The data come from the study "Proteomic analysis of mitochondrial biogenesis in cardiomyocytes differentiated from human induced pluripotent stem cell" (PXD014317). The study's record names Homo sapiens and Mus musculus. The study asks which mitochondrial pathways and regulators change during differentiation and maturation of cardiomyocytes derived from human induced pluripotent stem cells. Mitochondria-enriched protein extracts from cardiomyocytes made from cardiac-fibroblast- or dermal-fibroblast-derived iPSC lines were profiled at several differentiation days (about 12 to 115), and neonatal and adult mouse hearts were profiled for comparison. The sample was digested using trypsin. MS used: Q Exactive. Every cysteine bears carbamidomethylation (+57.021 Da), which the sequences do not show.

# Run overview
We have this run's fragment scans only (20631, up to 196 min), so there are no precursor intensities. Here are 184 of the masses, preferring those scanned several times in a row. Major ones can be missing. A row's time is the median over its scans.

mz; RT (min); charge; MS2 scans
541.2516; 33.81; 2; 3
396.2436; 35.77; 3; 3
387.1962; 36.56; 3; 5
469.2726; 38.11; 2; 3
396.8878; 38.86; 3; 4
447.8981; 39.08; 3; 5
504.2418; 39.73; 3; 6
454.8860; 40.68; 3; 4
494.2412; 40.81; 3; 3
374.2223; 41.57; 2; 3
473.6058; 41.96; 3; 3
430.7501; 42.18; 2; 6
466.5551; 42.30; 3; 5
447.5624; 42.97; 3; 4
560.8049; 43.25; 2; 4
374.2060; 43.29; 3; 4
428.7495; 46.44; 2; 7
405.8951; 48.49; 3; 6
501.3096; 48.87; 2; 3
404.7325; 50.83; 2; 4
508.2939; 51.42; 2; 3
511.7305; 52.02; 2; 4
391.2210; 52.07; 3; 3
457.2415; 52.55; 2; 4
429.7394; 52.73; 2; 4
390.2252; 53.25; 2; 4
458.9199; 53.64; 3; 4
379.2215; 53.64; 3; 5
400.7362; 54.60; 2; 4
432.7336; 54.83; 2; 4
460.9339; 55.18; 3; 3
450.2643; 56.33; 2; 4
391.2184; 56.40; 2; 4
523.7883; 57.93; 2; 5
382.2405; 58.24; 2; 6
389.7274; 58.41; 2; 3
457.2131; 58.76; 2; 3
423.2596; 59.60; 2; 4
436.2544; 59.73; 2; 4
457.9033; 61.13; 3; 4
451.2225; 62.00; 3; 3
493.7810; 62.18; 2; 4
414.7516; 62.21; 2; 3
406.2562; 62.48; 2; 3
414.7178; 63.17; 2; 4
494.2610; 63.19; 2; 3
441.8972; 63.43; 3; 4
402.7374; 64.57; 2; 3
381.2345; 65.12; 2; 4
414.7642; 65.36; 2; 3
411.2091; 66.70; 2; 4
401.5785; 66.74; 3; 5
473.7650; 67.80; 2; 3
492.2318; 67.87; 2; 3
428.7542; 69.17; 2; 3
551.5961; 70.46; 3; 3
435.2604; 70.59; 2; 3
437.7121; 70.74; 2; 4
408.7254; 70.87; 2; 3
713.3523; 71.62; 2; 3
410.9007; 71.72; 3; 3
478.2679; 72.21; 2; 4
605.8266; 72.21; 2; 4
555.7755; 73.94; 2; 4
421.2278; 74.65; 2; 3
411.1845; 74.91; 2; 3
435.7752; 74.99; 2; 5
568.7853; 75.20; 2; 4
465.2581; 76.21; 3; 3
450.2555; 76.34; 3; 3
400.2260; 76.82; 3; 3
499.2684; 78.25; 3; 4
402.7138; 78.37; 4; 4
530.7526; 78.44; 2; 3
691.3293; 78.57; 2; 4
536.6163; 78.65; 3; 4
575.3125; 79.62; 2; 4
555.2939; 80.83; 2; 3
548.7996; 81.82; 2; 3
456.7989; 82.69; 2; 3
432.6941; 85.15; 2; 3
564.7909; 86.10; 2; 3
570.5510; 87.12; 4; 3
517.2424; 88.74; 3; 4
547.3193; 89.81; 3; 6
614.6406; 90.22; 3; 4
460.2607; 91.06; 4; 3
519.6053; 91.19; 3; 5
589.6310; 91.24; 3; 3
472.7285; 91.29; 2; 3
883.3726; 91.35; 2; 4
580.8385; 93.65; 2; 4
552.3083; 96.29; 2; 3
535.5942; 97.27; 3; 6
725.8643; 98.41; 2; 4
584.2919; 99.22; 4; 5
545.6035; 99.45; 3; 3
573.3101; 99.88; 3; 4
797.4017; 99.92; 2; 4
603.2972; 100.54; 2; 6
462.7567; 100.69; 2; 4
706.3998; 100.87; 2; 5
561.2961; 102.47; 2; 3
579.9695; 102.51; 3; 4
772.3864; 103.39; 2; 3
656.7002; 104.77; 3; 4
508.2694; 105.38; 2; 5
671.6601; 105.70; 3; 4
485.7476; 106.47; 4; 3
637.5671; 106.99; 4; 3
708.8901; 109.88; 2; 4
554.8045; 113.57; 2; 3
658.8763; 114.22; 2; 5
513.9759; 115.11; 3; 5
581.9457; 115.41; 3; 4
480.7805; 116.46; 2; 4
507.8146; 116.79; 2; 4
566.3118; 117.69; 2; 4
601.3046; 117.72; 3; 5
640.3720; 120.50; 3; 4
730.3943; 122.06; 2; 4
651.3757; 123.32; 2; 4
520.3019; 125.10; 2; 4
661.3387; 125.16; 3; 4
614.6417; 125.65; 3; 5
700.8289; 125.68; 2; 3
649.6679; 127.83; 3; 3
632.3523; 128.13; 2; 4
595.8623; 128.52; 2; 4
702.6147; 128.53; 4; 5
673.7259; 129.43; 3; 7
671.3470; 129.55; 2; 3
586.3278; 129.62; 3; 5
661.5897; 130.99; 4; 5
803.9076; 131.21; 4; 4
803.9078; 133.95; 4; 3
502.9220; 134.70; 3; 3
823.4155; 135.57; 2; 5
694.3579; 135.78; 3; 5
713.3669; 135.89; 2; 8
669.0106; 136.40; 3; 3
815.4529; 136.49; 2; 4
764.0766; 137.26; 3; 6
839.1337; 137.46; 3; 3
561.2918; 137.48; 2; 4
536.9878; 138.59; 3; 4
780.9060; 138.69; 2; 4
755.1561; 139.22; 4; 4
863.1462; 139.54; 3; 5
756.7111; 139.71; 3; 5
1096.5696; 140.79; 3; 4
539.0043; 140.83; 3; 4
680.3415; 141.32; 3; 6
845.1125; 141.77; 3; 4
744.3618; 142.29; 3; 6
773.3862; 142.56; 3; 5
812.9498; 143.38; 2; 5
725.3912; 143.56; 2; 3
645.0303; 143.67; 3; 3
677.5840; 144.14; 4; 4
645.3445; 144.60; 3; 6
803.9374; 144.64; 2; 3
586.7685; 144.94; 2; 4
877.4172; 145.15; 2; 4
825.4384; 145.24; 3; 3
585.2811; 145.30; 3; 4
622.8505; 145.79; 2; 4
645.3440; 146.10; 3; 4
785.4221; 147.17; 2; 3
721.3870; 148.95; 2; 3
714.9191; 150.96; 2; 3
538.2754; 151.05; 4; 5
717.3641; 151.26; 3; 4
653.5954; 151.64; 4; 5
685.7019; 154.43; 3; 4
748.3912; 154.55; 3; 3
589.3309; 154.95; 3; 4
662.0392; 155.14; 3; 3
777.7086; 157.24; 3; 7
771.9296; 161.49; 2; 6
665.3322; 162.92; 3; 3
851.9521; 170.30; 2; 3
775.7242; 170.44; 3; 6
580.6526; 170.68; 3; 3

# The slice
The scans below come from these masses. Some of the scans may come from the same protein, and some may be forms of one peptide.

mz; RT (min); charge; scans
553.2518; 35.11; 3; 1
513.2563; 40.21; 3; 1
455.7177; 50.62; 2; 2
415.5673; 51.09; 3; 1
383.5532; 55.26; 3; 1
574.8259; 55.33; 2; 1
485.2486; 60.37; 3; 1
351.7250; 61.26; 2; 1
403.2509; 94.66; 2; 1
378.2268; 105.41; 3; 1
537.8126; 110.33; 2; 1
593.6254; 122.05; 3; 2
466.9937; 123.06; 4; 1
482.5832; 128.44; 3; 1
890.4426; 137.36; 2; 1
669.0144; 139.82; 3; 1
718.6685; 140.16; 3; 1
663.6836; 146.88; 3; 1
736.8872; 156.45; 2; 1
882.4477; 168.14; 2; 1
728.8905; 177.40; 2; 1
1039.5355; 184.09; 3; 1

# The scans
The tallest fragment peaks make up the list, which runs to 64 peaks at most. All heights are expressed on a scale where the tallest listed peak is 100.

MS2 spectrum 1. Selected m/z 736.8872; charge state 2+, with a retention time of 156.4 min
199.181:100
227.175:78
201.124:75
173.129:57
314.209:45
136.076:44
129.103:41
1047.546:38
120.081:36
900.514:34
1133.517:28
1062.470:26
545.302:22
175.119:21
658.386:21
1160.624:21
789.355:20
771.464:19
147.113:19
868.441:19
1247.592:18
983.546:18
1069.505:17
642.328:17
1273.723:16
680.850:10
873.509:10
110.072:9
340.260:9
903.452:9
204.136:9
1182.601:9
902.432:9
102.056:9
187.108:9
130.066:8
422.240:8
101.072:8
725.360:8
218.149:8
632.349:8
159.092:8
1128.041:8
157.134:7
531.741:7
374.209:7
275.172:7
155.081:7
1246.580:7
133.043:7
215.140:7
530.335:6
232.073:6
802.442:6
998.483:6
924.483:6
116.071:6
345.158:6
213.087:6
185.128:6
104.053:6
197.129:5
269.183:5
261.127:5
Proposed peptide: LILACIM(+15.99)GYFAGK - very strong, 99%
Source protein: OCIA domain-containing protein 1 (OCIAD1, Q9NX40)
Fragment matches: 104.05 imm M | 120.08 imm F | 129.10 y(1)-H2O | 133.04 imm C(cam) | 136.08 imm Y | 147.11 y(1) | 187.11 y(2)-NH3 | 199.18 a(2) | 204.14 y(2) | 227.18 b(2) | 275.17 y(3) | 340.26 b(3) | 345.16 int. LAC | 422.24 y(4) | 531.74 y(9)^2 | 642.33 y(6) | 725.36 y(7)-CH4SO | 789.36 y(7) | 902.43 y(8) | 1062.47 y(9) | 1133.52 y(10) | 1182.60 y(11)-CH4SO | 1246.58 y(11)
Probably mixed in: TVLIM(+15.99)ELINNVAK/2 at m/z 737.42, with 201.12 b(2) | 218.15 y(2) | 314.21 b(3) | 545.30 y(5) | 658.39 y(6) | 900.51 y(8) | 1047.55 y(9) | 1273.72 y(11)

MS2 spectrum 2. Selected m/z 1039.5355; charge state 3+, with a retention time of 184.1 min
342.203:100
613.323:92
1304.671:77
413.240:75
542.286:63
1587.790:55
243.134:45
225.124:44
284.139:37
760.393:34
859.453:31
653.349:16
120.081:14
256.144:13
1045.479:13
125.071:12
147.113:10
Proposed peptide: (+42.01)-SLVAEAFVSQIAAAEPWPENATLYQQLK - strong, 90%
Source protein: Metaxin-2 (MTX2, O75431)
Fragment matches: 120.08 imm F | 147.11 y(1) | 225.12 b(2)-H2O | 243.13 b(2) | 256.14 int. PW-CO | 284.14 int. PW | 342.20 b(3) | 413.24 b(4) | 542.29 b(5) | 613.32 b(6) | 760.39 b(7) | 859.45 b(8) | 1304.67 y(11) | 1587.79 y(13)

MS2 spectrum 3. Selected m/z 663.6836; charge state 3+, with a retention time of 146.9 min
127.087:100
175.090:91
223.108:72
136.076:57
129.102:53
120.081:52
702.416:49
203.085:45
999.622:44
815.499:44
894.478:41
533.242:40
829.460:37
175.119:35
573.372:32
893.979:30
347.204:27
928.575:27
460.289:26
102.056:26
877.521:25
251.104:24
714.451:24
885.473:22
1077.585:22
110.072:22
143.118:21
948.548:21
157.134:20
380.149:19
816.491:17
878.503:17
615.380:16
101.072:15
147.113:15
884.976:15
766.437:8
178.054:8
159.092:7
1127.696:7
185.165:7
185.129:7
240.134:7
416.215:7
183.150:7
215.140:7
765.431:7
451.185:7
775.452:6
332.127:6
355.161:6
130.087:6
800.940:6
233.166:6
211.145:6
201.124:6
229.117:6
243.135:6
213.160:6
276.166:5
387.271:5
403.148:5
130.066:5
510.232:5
Proposed peptide: AMEGAGTDEKALIEILATR - very strong, 99%
Source protein: Annexin A6 (ANXA6, P08133)
Fragment matches: 102.06 imm E | 175.09 a(2) | 175.12 y(1) | 203.09 b(2) | 276.17 y(2) | 332.13 b(3) | 347.20 y(3) | 403.15 int. GTDE | 460.29 y(4) | 573.37 y(5) | 702.42 y(6) | 765.43 y(14)^2 | 815.50 y(7) | 829.46 y(16)^2 | 884.98 y(17)-H2O^2 | 885.47 y(17)-NH3^2 | 893.98 y(17)^2 | 894.48 y(17)^2 isotope | 928.58 y(8) | 999.62 y(9)

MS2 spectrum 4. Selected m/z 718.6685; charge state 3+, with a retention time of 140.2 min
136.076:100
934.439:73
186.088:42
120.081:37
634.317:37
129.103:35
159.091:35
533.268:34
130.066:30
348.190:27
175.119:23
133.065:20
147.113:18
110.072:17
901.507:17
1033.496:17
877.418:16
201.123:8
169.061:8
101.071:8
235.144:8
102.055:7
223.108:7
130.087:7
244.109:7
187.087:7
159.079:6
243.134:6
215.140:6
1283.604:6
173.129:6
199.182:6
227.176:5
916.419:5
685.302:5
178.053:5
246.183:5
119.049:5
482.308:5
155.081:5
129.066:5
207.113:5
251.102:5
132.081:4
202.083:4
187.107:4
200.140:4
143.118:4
Proposed peptide: GQIEEAGWSYVGGWTGQGGSK - very strong, 99%
Source protein: ATP-dependent 6-phosphofructokinase, muscle type (PFKM, P08237)
Fragment matches: 101.07 imm Q | 102.06 imm E | 129.07 int. AG | 129.10 y(1)-H2O | 130.09 y(1)-NH3 | 136.08 imm Y | 147.11 y(1) | 159.09 imm W | 169.06 b(2)-NH3 | 186.09 b(2) | 202.08 int. GGS | 215.14 int. IE-CO | 223.11 int. SY-CO | 243.13 int. IE | 244.11 int. GW | 251.10 int. SY | 348.19 y(4) | 533.27 y(6) | 634.32 y(7) | 877.42 y(9) | 934.44 y(10) | 1283.60 y(13)

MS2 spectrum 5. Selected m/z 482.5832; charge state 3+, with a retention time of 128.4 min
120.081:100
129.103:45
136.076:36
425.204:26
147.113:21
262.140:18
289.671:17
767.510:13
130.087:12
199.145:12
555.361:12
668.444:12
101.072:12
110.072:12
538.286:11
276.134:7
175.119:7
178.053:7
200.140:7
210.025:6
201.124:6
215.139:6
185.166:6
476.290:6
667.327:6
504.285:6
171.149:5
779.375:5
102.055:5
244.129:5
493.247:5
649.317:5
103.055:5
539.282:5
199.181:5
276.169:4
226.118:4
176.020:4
Proposed peptide: FKDIFQEIYDK - very strong, 99%
Source protein: Isocitrate dehydrogenase [NADP] cytoplasmic (IDH1, O75874)
Fragment matches: 101.07 imm Q | 102.06 imm E | 120.08 imm F | 129.10 y(1)-H2O | 130.09 y(1)-NH3 | 136.08 imm Y | 147.11 y(1) | 244.13 y(2)-H2O | 262.14 y(2) | 276.13 int. FQ | 276.17 b(2) | 425.20 y(3) | 476.29 a(4) | 504.29 b(4) | 538.29 y(4) | 649.32 y(5)-H2O | 667.33 y(5)

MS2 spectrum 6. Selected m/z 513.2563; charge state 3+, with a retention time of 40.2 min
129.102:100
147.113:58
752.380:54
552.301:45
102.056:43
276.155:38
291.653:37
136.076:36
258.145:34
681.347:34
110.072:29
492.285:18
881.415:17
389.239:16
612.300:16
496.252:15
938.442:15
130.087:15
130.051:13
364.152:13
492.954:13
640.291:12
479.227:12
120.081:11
Proposed peptide: KAAQNSGEAEYIEK - very strong, 99%
Source protein: Laminin subunit beta-1 (LAMB1, P07942)
Fragment matches: 102.06 imm E | 129.10 y(1)-H2O | 130.09 y(1)-NH3 | 136.08 imm Y | 147.11 y(1) | 258.15 y(2)-H2O | 276.16 y(2) | 291.65 b(6)-H2O^2 | 364.15 int. AEY | 389.24 y(3) | 496.25 b(5)-NH3 | 552.30 y(4) | 681.35 y(5) | 752.38 y(6) | 881.42 y(7) | 938.44 y(8)

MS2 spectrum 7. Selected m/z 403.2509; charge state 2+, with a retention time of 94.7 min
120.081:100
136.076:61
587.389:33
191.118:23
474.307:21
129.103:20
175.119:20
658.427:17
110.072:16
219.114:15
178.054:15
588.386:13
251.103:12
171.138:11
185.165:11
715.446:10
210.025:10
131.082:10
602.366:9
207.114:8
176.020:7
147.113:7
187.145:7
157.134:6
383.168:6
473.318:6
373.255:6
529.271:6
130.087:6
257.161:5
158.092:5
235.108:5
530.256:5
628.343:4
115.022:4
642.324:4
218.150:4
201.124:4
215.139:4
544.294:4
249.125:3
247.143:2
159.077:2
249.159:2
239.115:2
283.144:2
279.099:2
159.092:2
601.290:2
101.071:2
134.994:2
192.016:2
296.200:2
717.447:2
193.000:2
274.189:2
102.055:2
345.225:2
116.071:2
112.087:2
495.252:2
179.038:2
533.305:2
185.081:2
Proposed peptide: FALTVVR - very strong, 99%
Source protein: Fructose-2,6-bisphosphatase TIGAR (TIGAR, Q9NQ88)
Fragment matches: 112.09 imm R-NH3 | 120.08 imm F | 158.09 y(1)-NH3 | 175.12 y(1) | 187.15 int. LT-CO | 191.12 a(2) | 201.12 int. TV | 215.14 int. LT | 219.11 b(2) | 257.16 y(2)-NH3 | 274.19 y(2) | 373.26 y(3) | 474.31 y(4) | 587.39 y(5) | 658.43 y(6)

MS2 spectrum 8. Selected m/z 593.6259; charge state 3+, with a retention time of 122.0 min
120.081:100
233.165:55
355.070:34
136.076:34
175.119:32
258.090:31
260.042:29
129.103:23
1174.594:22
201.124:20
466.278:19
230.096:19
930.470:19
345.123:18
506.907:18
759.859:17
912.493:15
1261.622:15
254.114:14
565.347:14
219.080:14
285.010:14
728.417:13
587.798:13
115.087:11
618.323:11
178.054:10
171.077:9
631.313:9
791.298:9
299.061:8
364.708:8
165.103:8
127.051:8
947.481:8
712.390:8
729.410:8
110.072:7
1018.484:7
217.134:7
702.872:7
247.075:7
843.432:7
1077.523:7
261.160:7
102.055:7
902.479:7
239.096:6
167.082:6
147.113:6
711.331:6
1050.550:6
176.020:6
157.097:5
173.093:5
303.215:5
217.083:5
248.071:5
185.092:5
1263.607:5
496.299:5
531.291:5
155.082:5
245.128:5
Proposed peptide: FIPCSPFSDYVYKR - very strong, 99%
Source protein: Dihydropyrimidinase-related protein 3 (DPYSL3, Q14195)
Fragment matches: 120.08 imm F | 136.08 imm Y | 157.10 int. SP-CO | 167.08 int. SP-H2O | 175.12 y(1) | 185.09 int. SP | 217.13 int. PF-CO | 230.10 int. PC-CO | 233.17 a(2) | 245.13 int. PF | 248.07 int. CS | 258.09 int. PC | 261.16 b(2) | 303.22 y(2) | 345.12 int. PCS | 364.71 y(5)^2 | 466.28 y(3) | 506.91 y(12)^3 | 565.35 y(4) | 587.80 y(9)^2 | 631.31 y(10)^2 | 711.33 y(11)^2 | 728.42 y(5) | 759.86 y(12)^2 | 843.43 y(6) | 930.47 y(7) | 1174.59 y(9) | 1261.62 y(10)

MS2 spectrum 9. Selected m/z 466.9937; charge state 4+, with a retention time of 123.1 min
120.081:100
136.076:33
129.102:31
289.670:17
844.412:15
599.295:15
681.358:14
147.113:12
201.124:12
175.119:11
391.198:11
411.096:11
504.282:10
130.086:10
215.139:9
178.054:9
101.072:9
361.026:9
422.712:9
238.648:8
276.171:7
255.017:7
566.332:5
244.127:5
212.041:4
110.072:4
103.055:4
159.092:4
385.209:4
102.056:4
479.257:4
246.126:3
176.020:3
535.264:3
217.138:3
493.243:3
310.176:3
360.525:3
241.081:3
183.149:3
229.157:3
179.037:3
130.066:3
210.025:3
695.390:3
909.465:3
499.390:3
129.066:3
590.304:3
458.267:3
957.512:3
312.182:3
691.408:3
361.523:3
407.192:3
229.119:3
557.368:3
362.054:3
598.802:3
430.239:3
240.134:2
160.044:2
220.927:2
Relative to scan 5, this peptide measures about 419.22 Da heavier. Recurring here: scan 5's b(2), b(4) and y(1). Shifted by that mass: that scan's y(2) to 681.36 (y(5) here), y(3) to 844.41 (y(6) here), y(4) to 957.51 (y(7) here).
Proposed peptide: FKDIFQEIYDKQYK - very strong, 99%
Source protein: Isocitrate dehydrogenase [NADP] cytoplasmic (IDH1, O75874)
Fragment matches: 101.07 imm Q | 102.06 imm E | 120.08 imm F | 129.10 y(1)-H2O | 130.09 y(1)-NH3 | 136.08 imm Y | 147.11 y(1) | 201.12 int. DI-CO | 229.12 int. DI | 276.17 b(2) | 310.18 y(2) | 391.20 b(3) | 407.19 int. YDK | 422.71 y(6)^2 | 479.26 y(7)^2 | 504.28 b(4) | 535.26 y(8)-NH3^2 | 566.33 y(4) | 598.80 y(9)-H2O^2 | 599.30 y(9)-NH3^2 | 681.36 y(5) | 844.41 y(6) | 957.51 y(7)

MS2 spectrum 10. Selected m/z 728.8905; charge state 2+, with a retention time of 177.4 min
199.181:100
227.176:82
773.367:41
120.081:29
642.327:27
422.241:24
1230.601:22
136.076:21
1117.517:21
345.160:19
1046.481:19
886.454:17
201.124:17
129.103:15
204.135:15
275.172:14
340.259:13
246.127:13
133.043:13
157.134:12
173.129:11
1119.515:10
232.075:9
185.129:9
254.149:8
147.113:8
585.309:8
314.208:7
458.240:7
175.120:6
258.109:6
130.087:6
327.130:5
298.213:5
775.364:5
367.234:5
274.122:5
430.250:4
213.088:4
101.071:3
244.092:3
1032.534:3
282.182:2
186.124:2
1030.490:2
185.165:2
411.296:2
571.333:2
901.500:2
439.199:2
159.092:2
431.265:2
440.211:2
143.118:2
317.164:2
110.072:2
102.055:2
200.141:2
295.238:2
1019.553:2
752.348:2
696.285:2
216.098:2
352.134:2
Compared with scan 1, the neutral mass is about 15.99 Da lighter. Recurring here: scan 1's b(2), b(3), y(1), y(2), y(3), y(4) and y(6). Shifted by that mass: scan 1's y(7) to 773.37, y(8) to 886.45, y(9) to 1046.48, y(10) to 1117.52, y(11) to 1230.60.
Proposed peptide: LILACIMGYFAGK - very strong, 99%
Source protein: OCIA domain-containing protein 1 (OCIAD1, Q9NX40)
Fragment matches: 120.08 imm F | 129.10 y(1)-H2O | 130.09 y(1)-NH3 | 133.04 imm C(cam) | 136.08 imm Y | 147.11 y(1) | 157.13 int. LA-CO | 185.13 int. LA | 186.12 y(2)-H2O | 199.18 a(2) | 204.14 y(2) | 227.18 b(2) | 232.08 int. AC | 246.13 int. CI-CO | 274.12 int. CI | 275.17 y(3) | 298.21 int. ILA | 340.26 b(3) | 345.16 int. LAC | 352.13 int. MGY | 411.30 b(4) | 422.24 y(4) | 439.20 int. GYFA | 571.33 b(5) | 585.31 y(5) | 642.33 y(6) | 773.37 y(7) | 886.45 y(8) | 1046.48 y(9) | 1117.52 y(10) | 1230.60 y(11)

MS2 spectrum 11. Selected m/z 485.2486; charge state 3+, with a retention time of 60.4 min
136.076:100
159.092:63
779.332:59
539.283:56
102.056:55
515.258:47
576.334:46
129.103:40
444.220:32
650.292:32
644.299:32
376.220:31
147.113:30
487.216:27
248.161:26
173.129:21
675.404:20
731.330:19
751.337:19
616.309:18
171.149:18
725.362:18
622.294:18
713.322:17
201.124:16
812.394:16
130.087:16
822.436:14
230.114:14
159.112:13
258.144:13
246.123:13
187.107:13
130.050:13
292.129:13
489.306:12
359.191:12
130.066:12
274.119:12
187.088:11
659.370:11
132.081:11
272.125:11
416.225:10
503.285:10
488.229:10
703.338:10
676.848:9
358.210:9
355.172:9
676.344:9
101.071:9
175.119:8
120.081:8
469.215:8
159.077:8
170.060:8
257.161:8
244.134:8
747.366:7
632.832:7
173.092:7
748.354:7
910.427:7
Proposed peptide: NRESYEVSLTQK - very strong, 99%
Source protein: OCIA domain-containing protein 1 (OCIAD1, Q9NX40)
Fragment matches: 101.07 imm Q | 102.06 imm E | 129.10 y(1)-H2O | 130.09 y(1)-NH3 | 136.08 imm Y | 147.11 y(1) | 257.16 y(2)-H2O | 258.14 y(2)-NH3 | 358.21 y(3)-H2O | 359.19 y(3)-NH3 | 376.22 y(3) | 469.22 b(4)-H2O | 489.31 y(4) | 576.33 y(5) | 622.29 a(5) | 650.29 b(5) | 675.40 y(6) | 751.34 a(6) | 779.33 b(6)

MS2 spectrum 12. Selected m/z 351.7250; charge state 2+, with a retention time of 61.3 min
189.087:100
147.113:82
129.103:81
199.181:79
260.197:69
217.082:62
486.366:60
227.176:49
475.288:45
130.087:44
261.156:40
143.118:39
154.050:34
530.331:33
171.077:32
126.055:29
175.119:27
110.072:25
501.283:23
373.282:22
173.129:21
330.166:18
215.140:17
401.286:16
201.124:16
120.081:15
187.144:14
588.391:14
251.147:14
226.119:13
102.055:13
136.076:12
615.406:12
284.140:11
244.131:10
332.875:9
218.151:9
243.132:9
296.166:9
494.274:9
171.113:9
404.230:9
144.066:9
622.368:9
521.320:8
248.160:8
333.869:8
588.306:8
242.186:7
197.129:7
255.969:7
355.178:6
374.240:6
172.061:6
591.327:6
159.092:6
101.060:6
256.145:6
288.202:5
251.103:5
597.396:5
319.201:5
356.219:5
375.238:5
Proposed peptide: unknown

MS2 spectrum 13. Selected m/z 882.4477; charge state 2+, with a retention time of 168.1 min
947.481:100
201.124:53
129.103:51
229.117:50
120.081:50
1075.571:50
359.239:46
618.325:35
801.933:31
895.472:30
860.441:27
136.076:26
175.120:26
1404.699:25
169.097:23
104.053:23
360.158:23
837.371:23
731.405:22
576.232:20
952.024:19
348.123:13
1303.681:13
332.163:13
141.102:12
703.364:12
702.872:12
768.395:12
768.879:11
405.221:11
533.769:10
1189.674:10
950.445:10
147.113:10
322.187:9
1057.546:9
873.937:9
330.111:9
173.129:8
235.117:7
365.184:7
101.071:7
Proposed peptide: DLMTDLKSEISGDLAR - very strong, 99%
Source protein: Annexin A6 (ANXA6, P08133)
Fragment matches: 104.05 imm M | 175.12 y(1) | 201.12 a(2) | 229.12 b(2) | 330.11 int. MTD-H2O | 332.16 a(3) | 348.12 int. MTD | 359.24 y(3) | 360.16 b(3) | 576.23 b(5) | 618.33 y(6) | 702.87 y(13)^2 | 731.41 y(7) | 768.40 y(14)^2 | 860.44 y(8) | 873.94 p-NH3^2 | 947.48 y(9) | 1057.55 y(10)-H2O | 1075.57 y(10) | 1303.68 y(12)

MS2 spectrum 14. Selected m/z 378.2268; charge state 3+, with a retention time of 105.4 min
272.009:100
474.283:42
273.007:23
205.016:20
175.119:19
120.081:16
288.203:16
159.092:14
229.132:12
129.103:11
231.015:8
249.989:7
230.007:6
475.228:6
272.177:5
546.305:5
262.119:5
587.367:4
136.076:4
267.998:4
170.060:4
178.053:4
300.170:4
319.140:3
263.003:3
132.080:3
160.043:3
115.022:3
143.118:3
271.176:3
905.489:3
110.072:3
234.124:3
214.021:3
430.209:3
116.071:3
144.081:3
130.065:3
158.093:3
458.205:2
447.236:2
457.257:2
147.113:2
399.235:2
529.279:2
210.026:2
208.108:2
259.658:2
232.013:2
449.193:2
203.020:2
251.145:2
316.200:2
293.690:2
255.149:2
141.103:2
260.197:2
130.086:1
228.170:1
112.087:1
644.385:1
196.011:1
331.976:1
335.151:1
Proposed peptide: VKNFGIWLR - very strong, 99%
Source protein: Large ribosomal subunit protein eL20 (RPL18A, Q02543)
Fragment matches: 112.09 imm R-NH3 | 120.08 imm F | 158.09 y(1)-NH3 | 159.09 imm W | 175.12 y(1) | 228.17 b(2) | 229.13 y(3)-NH3^2 | 271.18 y(2)-NH3 | 288.20 y(2) | 319.14 int. NFG | 447.24 int. KNFG | 457.26 y(3)-NH3 | 474.28 y(3) | 529.28 b(5)-NH3 | 546.31 b(5) | 587.37 y(4) | 644.39 y(5) | 905.49 y(7)

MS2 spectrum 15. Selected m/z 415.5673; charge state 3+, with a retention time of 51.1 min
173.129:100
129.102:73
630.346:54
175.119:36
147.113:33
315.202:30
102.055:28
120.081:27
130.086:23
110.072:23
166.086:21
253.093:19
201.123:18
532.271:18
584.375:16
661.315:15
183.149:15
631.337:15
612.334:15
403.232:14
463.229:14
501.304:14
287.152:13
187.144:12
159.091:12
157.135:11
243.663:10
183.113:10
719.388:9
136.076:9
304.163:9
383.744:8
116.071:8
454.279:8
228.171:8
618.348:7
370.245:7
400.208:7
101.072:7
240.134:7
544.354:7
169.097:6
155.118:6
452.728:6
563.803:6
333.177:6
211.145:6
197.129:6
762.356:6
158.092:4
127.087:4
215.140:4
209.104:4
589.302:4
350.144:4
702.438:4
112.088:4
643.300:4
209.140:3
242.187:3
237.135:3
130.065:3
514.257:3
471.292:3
Proposed peptide: IKQITEEVER - very strong, 99%
Source protein: Mitofusin-2 (MFN2, O95140)
Fragment matches: 101.07 imm Q | 102.06 imm E | 112.09 imm R-NH3 | 158.09 y(1)-NH3 | 175.12 y(1) | 242.19 b(2) | 304.16 y(2) | 370.25 b(3) | 403.23 y(3) | 514.26 y(4)-H2O | 532.27 y(4) | 584.38 b(5) | 643.30 y(5)-H2O | 661.32 y(5) | 762.36 y(6)

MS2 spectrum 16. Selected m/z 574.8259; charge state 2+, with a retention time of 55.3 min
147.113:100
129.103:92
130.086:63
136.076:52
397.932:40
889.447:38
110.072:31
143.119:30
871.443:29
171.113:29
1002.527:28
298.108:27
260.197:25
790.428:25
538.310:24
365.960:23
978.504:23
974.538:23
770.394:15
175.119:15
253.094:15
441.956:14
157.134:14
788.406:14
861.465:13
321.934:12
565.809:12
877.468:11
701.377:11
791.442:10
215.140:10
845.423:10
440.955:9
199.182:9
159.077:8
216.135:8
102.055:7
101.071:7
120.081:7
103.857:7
Proposed peptide: RPGNIYSTLK - very strong, 99%
Source protein: Raftlin (RFTN1, Q14699)
Fragment matches: 129.10 y(1)-H2O | 130.09 y(1)-NH3 | 136.08 imm Y | 147.11 y(1) | 215.14 int. TL | 260.20 y(2) | 538.31 b(5) | 701.38 b(6) | 770.39 b(7)-H2O | 788.41 b(7) | 871.44 b(8)-H2O | 877.47 y(8)-H2O | 889.45 b(8) | 974.54 y(9)-H2O | 1002.53 b(9)

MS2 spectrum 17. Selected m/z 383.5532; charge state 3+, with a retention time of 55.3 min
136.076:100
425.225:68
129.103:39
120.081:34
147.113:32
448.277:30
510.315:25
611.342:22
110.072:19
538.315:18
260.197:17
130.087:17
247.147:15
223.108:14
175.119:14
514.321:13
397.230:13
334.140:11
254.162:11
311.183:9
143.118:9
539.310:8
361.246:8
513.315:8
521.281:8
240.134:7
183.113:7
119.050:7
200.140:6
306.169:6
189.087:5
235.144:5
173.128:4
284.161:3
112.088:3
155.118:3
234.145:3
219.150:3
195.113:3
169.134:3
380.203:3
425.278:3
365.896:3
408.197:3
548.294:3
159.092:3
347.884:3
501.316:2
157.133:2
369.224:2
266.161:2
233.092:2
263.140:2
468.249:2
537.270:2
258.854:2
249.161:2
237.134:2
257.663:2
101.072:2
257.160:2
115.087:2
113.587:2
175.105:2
The same neutral mass as scan 16, at another charge and at about the same time. Recurring here: scan 16's b(5), y(1) and y(2).
Proposed peptide: RPGNIYSTLK - very strong, 99%
Source protein: Raftlin (RFTN1, Q14699)
Fragment matches: 112.09 imm R-NH3 | 129.10 y(1)-H2O | 130.09 y(1)-NH3 | 136.08 imm Y | 147.11 y(1) | 189.09 int. ST | 237.13 b(2)-NH3 | 254.16 b(2) | 260.20 y(2) | 311.18 b(3) | 361.25 y(3) | 397.23 a(4) | 408.20 b(4)-NH3 | 425.23 b(4) | 448.28 y(4) | 510.32 a(5) | 521.28 b(5)-NH3 | 538.32 b(5) | 611.34 y(5)

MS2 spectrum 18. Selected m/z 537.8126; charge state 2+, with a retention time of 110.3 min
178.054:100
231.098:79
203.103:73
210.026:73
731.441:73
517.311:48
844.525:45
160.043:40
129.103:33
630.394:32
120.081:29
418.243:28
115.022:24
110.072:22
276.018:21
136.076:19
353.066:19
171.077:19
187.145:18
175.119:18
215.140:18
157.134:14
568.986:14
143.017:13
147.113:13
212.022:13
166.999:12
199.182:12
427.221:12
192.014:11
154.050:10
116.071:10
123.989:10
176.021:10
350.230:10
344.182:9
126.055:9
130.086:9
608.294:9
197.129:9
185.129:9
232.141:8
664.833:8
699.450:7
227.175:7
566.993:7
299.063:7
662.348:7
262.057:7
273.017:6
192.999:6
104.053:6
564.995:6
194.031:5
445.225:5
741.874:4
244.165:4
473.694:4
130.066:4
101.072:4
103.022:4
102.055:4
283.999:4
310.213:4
Proposed peptide: TEITQLITR - moderate, 70%; or TETIQLITR - very weak, 5%
These differ by one swap of neighbours.
Fragment matches for the leading candidate: 101.07 imm Q | 102.06 imm E | 175.12 y(1) | 203.10 a(2) | 231.10 b(2) | 344.18 b(3) | 427.22 b(4)-H2O | 445.23 b(4) | 630.39 y(5) | 731.44 y(6) | 844.53 y(7)

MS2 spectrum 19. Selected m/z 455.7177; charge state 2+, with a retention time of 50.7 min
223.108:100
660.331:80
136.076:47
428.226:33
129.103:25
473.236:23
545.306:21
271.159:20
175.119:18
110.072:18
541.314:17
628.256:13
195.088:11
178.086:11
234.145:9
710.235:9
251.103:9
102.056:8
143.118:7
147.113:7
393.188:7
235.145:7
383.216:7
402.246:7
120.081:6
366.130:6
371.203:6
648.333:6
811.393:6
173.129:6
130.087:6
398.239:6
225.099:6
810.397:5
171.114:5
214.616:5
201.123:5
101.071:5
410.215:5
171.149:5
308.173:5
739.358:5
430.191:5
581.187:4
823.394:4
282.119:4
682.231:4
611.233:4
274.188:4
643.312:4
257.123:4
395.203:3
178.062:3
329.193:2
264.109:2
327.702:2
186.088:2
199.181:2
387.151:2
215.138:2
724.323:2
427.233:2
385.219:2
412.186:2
Proposed peptide: SYDEQLR - strong, 90%
Source protein: Ankyrin repeat domain-containing protein 13B (ANKRD13B, Q86YJ7)
Fragment matches: 101.07 imm Q | 102.06 imm E | 136.08 imm Y | 175.12 y(1) | 223.11 a(2) | 251.10 b(2) | 366.13 b(3) | 545.31 y(4) | 660.33 y(5) | 823.39 y(6)

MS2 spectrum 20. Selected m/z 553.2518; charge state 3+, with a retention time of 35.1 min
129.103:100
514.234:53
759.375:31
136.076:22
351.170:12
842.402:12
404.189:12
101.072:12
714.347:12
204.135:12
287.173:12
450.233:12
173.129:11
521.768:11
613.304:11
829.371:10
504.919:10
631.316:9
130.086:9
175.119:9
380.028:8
Proposed peptide: AKEEQQDDTVYM(+15.99)GK - strong, 90%
Source protein: Dynactin subunit 1 (DCTN1, Q14203)
Fragment matches: 101.07 imm Q | 129.10 y(1)-H2O | 130.09 y(1)-NH3 | 136.08 imm Y | 204.14 y(2) | 287.17 y(3)-CH4SO | 351.17 y(3) | 450.23 y(4)-CH4SO | 514.23 y(4) | 613.30 y(5) | 714.35 b(6) | 829.37 b(7)

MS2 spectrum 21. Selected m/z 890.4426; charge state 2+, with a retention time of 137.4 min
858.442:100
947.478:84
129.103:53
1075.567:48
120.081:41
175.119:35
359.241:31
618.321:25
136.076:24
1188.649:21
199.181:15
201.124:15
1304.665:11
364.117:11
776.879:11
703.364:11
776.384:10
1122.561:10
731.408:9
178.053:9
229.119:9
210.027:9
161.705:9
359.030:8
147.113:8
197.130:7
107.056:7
Relative to scan 13, this peptide measures about 15.99 Da heavier. Recurring here: scan 13's b(2), y(1), y(3), y(6), y(7), y(9) and y(10). Shifted by that mass, divided by the ion's charge: that scan's y(14)^2 to 776.38.
Proposed peptide: DLM(+15.99)TDLKSEISGDLAR - very strong, 99%
Source protein: Annexin A6 (ANXA6, P08133)
Fragment matches: 175.12 y(1) | 201.12 a(2) | 229.12 b(2) | 359.24 y(3) | 364.12 int. M(+15.99)TD | 618.32 y(6) | 731.41 y(7) | 776.38 y(14)^2 | 776.88 y(14)^2 isotope | 858.44 p-CH4SO^2 | 947.48 y(9) | 1075.57 y(10) | 1188.65 y(11)

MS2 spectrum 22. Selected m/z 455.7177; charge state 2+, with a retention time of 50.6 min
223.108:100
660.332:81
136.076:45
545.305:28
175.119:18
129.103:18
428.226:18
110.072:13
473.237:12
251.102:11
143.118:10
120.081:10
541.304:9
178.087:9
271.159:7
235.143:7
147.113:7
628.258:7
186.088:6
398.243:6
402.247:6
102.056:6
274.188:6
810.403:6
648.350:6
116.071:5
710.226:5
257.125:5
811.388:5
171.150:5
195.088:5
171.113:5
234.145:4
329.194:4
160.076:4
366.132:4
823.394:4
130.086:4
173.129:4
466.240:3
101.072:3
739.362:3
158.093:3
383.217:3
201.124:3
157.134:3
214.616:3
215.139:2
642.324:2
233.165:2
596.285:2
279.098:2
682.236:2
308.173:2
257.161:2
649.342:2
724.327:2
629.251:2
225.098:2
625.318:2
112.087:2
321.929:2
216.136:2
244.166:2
Same precursor as scan 19 and at about the same time. Shared peaks include scan 19's b(2), b(3), y(1), y(4), y(5) and y(6).
Proposed peptide: SYDEQLR - strong, 90%
Source protein: Ankyrin repeat domain-containing protein 13B (ANKRD13B, Q86YJ7)
Fragment matches: 101.07 imm Q | 102.06 imm E | 112.09 imm R-NH3 | 136.08 imm Y | 158.09 y(1)-NH3 | 175.12 y(1) | 223.11 a(2) | 251.10 b(2) | 279.10 int. YD | 366.13 b(3) | 545.31 y(4) | 642.32 y(5)-H2O | 660.33 y(5) | 823.39 y(6)

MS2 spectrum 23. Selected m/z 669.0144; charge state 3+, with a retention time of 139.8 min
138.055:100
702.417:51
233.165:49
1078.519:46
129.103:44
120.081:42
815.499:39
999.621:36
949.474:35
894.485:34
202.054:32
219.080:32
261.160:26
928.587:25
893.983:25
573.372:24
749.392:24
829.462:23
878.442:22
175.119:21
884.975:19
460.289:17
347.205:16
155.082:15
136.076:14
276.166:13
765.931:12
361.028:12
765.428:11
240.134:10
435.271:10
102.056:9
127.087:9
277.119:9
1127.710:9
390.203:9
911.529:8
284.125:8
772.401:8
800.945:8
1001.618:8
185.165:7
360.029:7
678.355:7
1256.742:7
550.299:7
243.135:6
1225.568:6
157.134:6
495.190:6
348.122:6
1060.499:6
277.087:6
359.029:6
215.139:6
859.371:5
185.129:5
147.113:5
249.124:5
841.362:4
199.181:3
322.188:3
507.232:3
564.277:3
Against scan 3, this peptide measures about 15.99 Da heavier. Shared peaks include that scan's y(5), y(6), y(7), y(8), y(9), y(14)^2, y(16)^2 and y(17)^2. Moved by the same mass: that scan's b(2) to 219.08, b(3) to 348.12.
Proposed peptide: AM(+15.99)EGAGTDEKALIEILATR - very strong, 99%
Source protein: Annexin A6 (ANXA6, P08133)
Fragment matches: 102.06 imm E | 155.08 b(2)-CH4SO | 175.12 y(1) | 219.08 b(2) | 276.17 y(2) | 284.13 b(3)-CH4SO | 347.21 y(3) | 348.12 b(3) | 460.29 y(4) | 573.37 y(5) | 702.42 y(6) | 765.43 y(14)^2 | 765.93 y(14)^2 isotope | 800.95 y(15)^2 | 815.50 y(7) | 829.46 y(16)^2 | 884.98 y(17)-H2O^2 | 893.98 y(17)^2 | 894.49 y(17)^2 isotope | 928.59 y(8) | 999.62 y(9) | 1127.71 y(10)

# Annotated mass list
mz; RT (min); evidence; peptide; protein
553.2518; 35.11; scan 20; AKEEQQDDTVYM(+15.99)GK; DCTN1
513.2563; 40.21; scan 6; KAAQNSGEAEYIEK; LAMB1
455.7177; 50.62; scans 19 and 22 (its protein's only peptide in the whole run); SYDEQLR; ANKRD13B (rests on one peptide)
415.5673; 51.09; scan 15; IKQITEEVER; MFN2
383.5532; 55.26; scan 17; RPGNIYSTLK; RFTN1
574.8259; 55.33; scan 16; RPGNIYSTLK; RFTN1
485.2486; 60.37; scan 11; NRESYEVSLTQK; OCIAD1
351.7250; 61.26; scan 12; not assigned; -
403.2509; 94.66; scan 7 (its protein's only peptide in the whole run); FALTVVR; TIGAR (rests on one peptide)
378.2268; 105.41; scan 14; VKNFGIWLR; RPL18A
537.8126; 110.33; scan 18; TEITQLITR (uncertain); -
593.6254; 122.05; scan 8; FIPCSPFSDYVYKR; DPYSL3
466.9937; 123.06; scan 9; FKDIFQEIYDKQYK; IDH1
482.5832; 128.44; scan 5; FKDIFQEIYDK; IDH1
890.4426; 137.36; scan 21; DLM(+15.99)TDLKSEISGDLAR; ANXA6
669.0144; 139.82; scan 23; AM(+15.99)EGAGTDEKALIEILATR; ANXA6
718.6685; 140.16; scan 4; GQIEEAGWSYVGGWTGQGGSK; PFKM
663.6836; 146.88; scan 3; AMEGAGTDEKALIEILATR; ANXA6
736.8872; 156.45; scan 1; LILACIM(+15.99)GYFAGK; OCIAD1
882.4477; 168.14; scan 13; DLMTDLKSEISGDLAR; ANXA6
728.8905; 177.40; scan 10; LILACIMGYFAGK; OCIAD1
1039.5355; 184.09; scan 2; (+42.01)-SLVAEAFVSQIAAAEPWPENATLYQQLK; MTX2

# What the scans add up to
- Scans 1, 10 and 11: 2 peptides of OCIA domain-containing protein 1 (OCIAD1, Q9NX40). These scans cover residues 79-91 and 206-217 of its 245 residues.
- Scans 3, 13, 21 and 23: 2 peptides of Annexin A6 (ANXA6, P08133). These scans cover residues 412-427 and 447-465 of its 673 residues.
- Scans 5 and 9: 2 peptides of Isocitrate dehydrogenase [NADP] cytoplasmic (IDH1, O75874). These scans cover residues 223-236 of its 414 residues.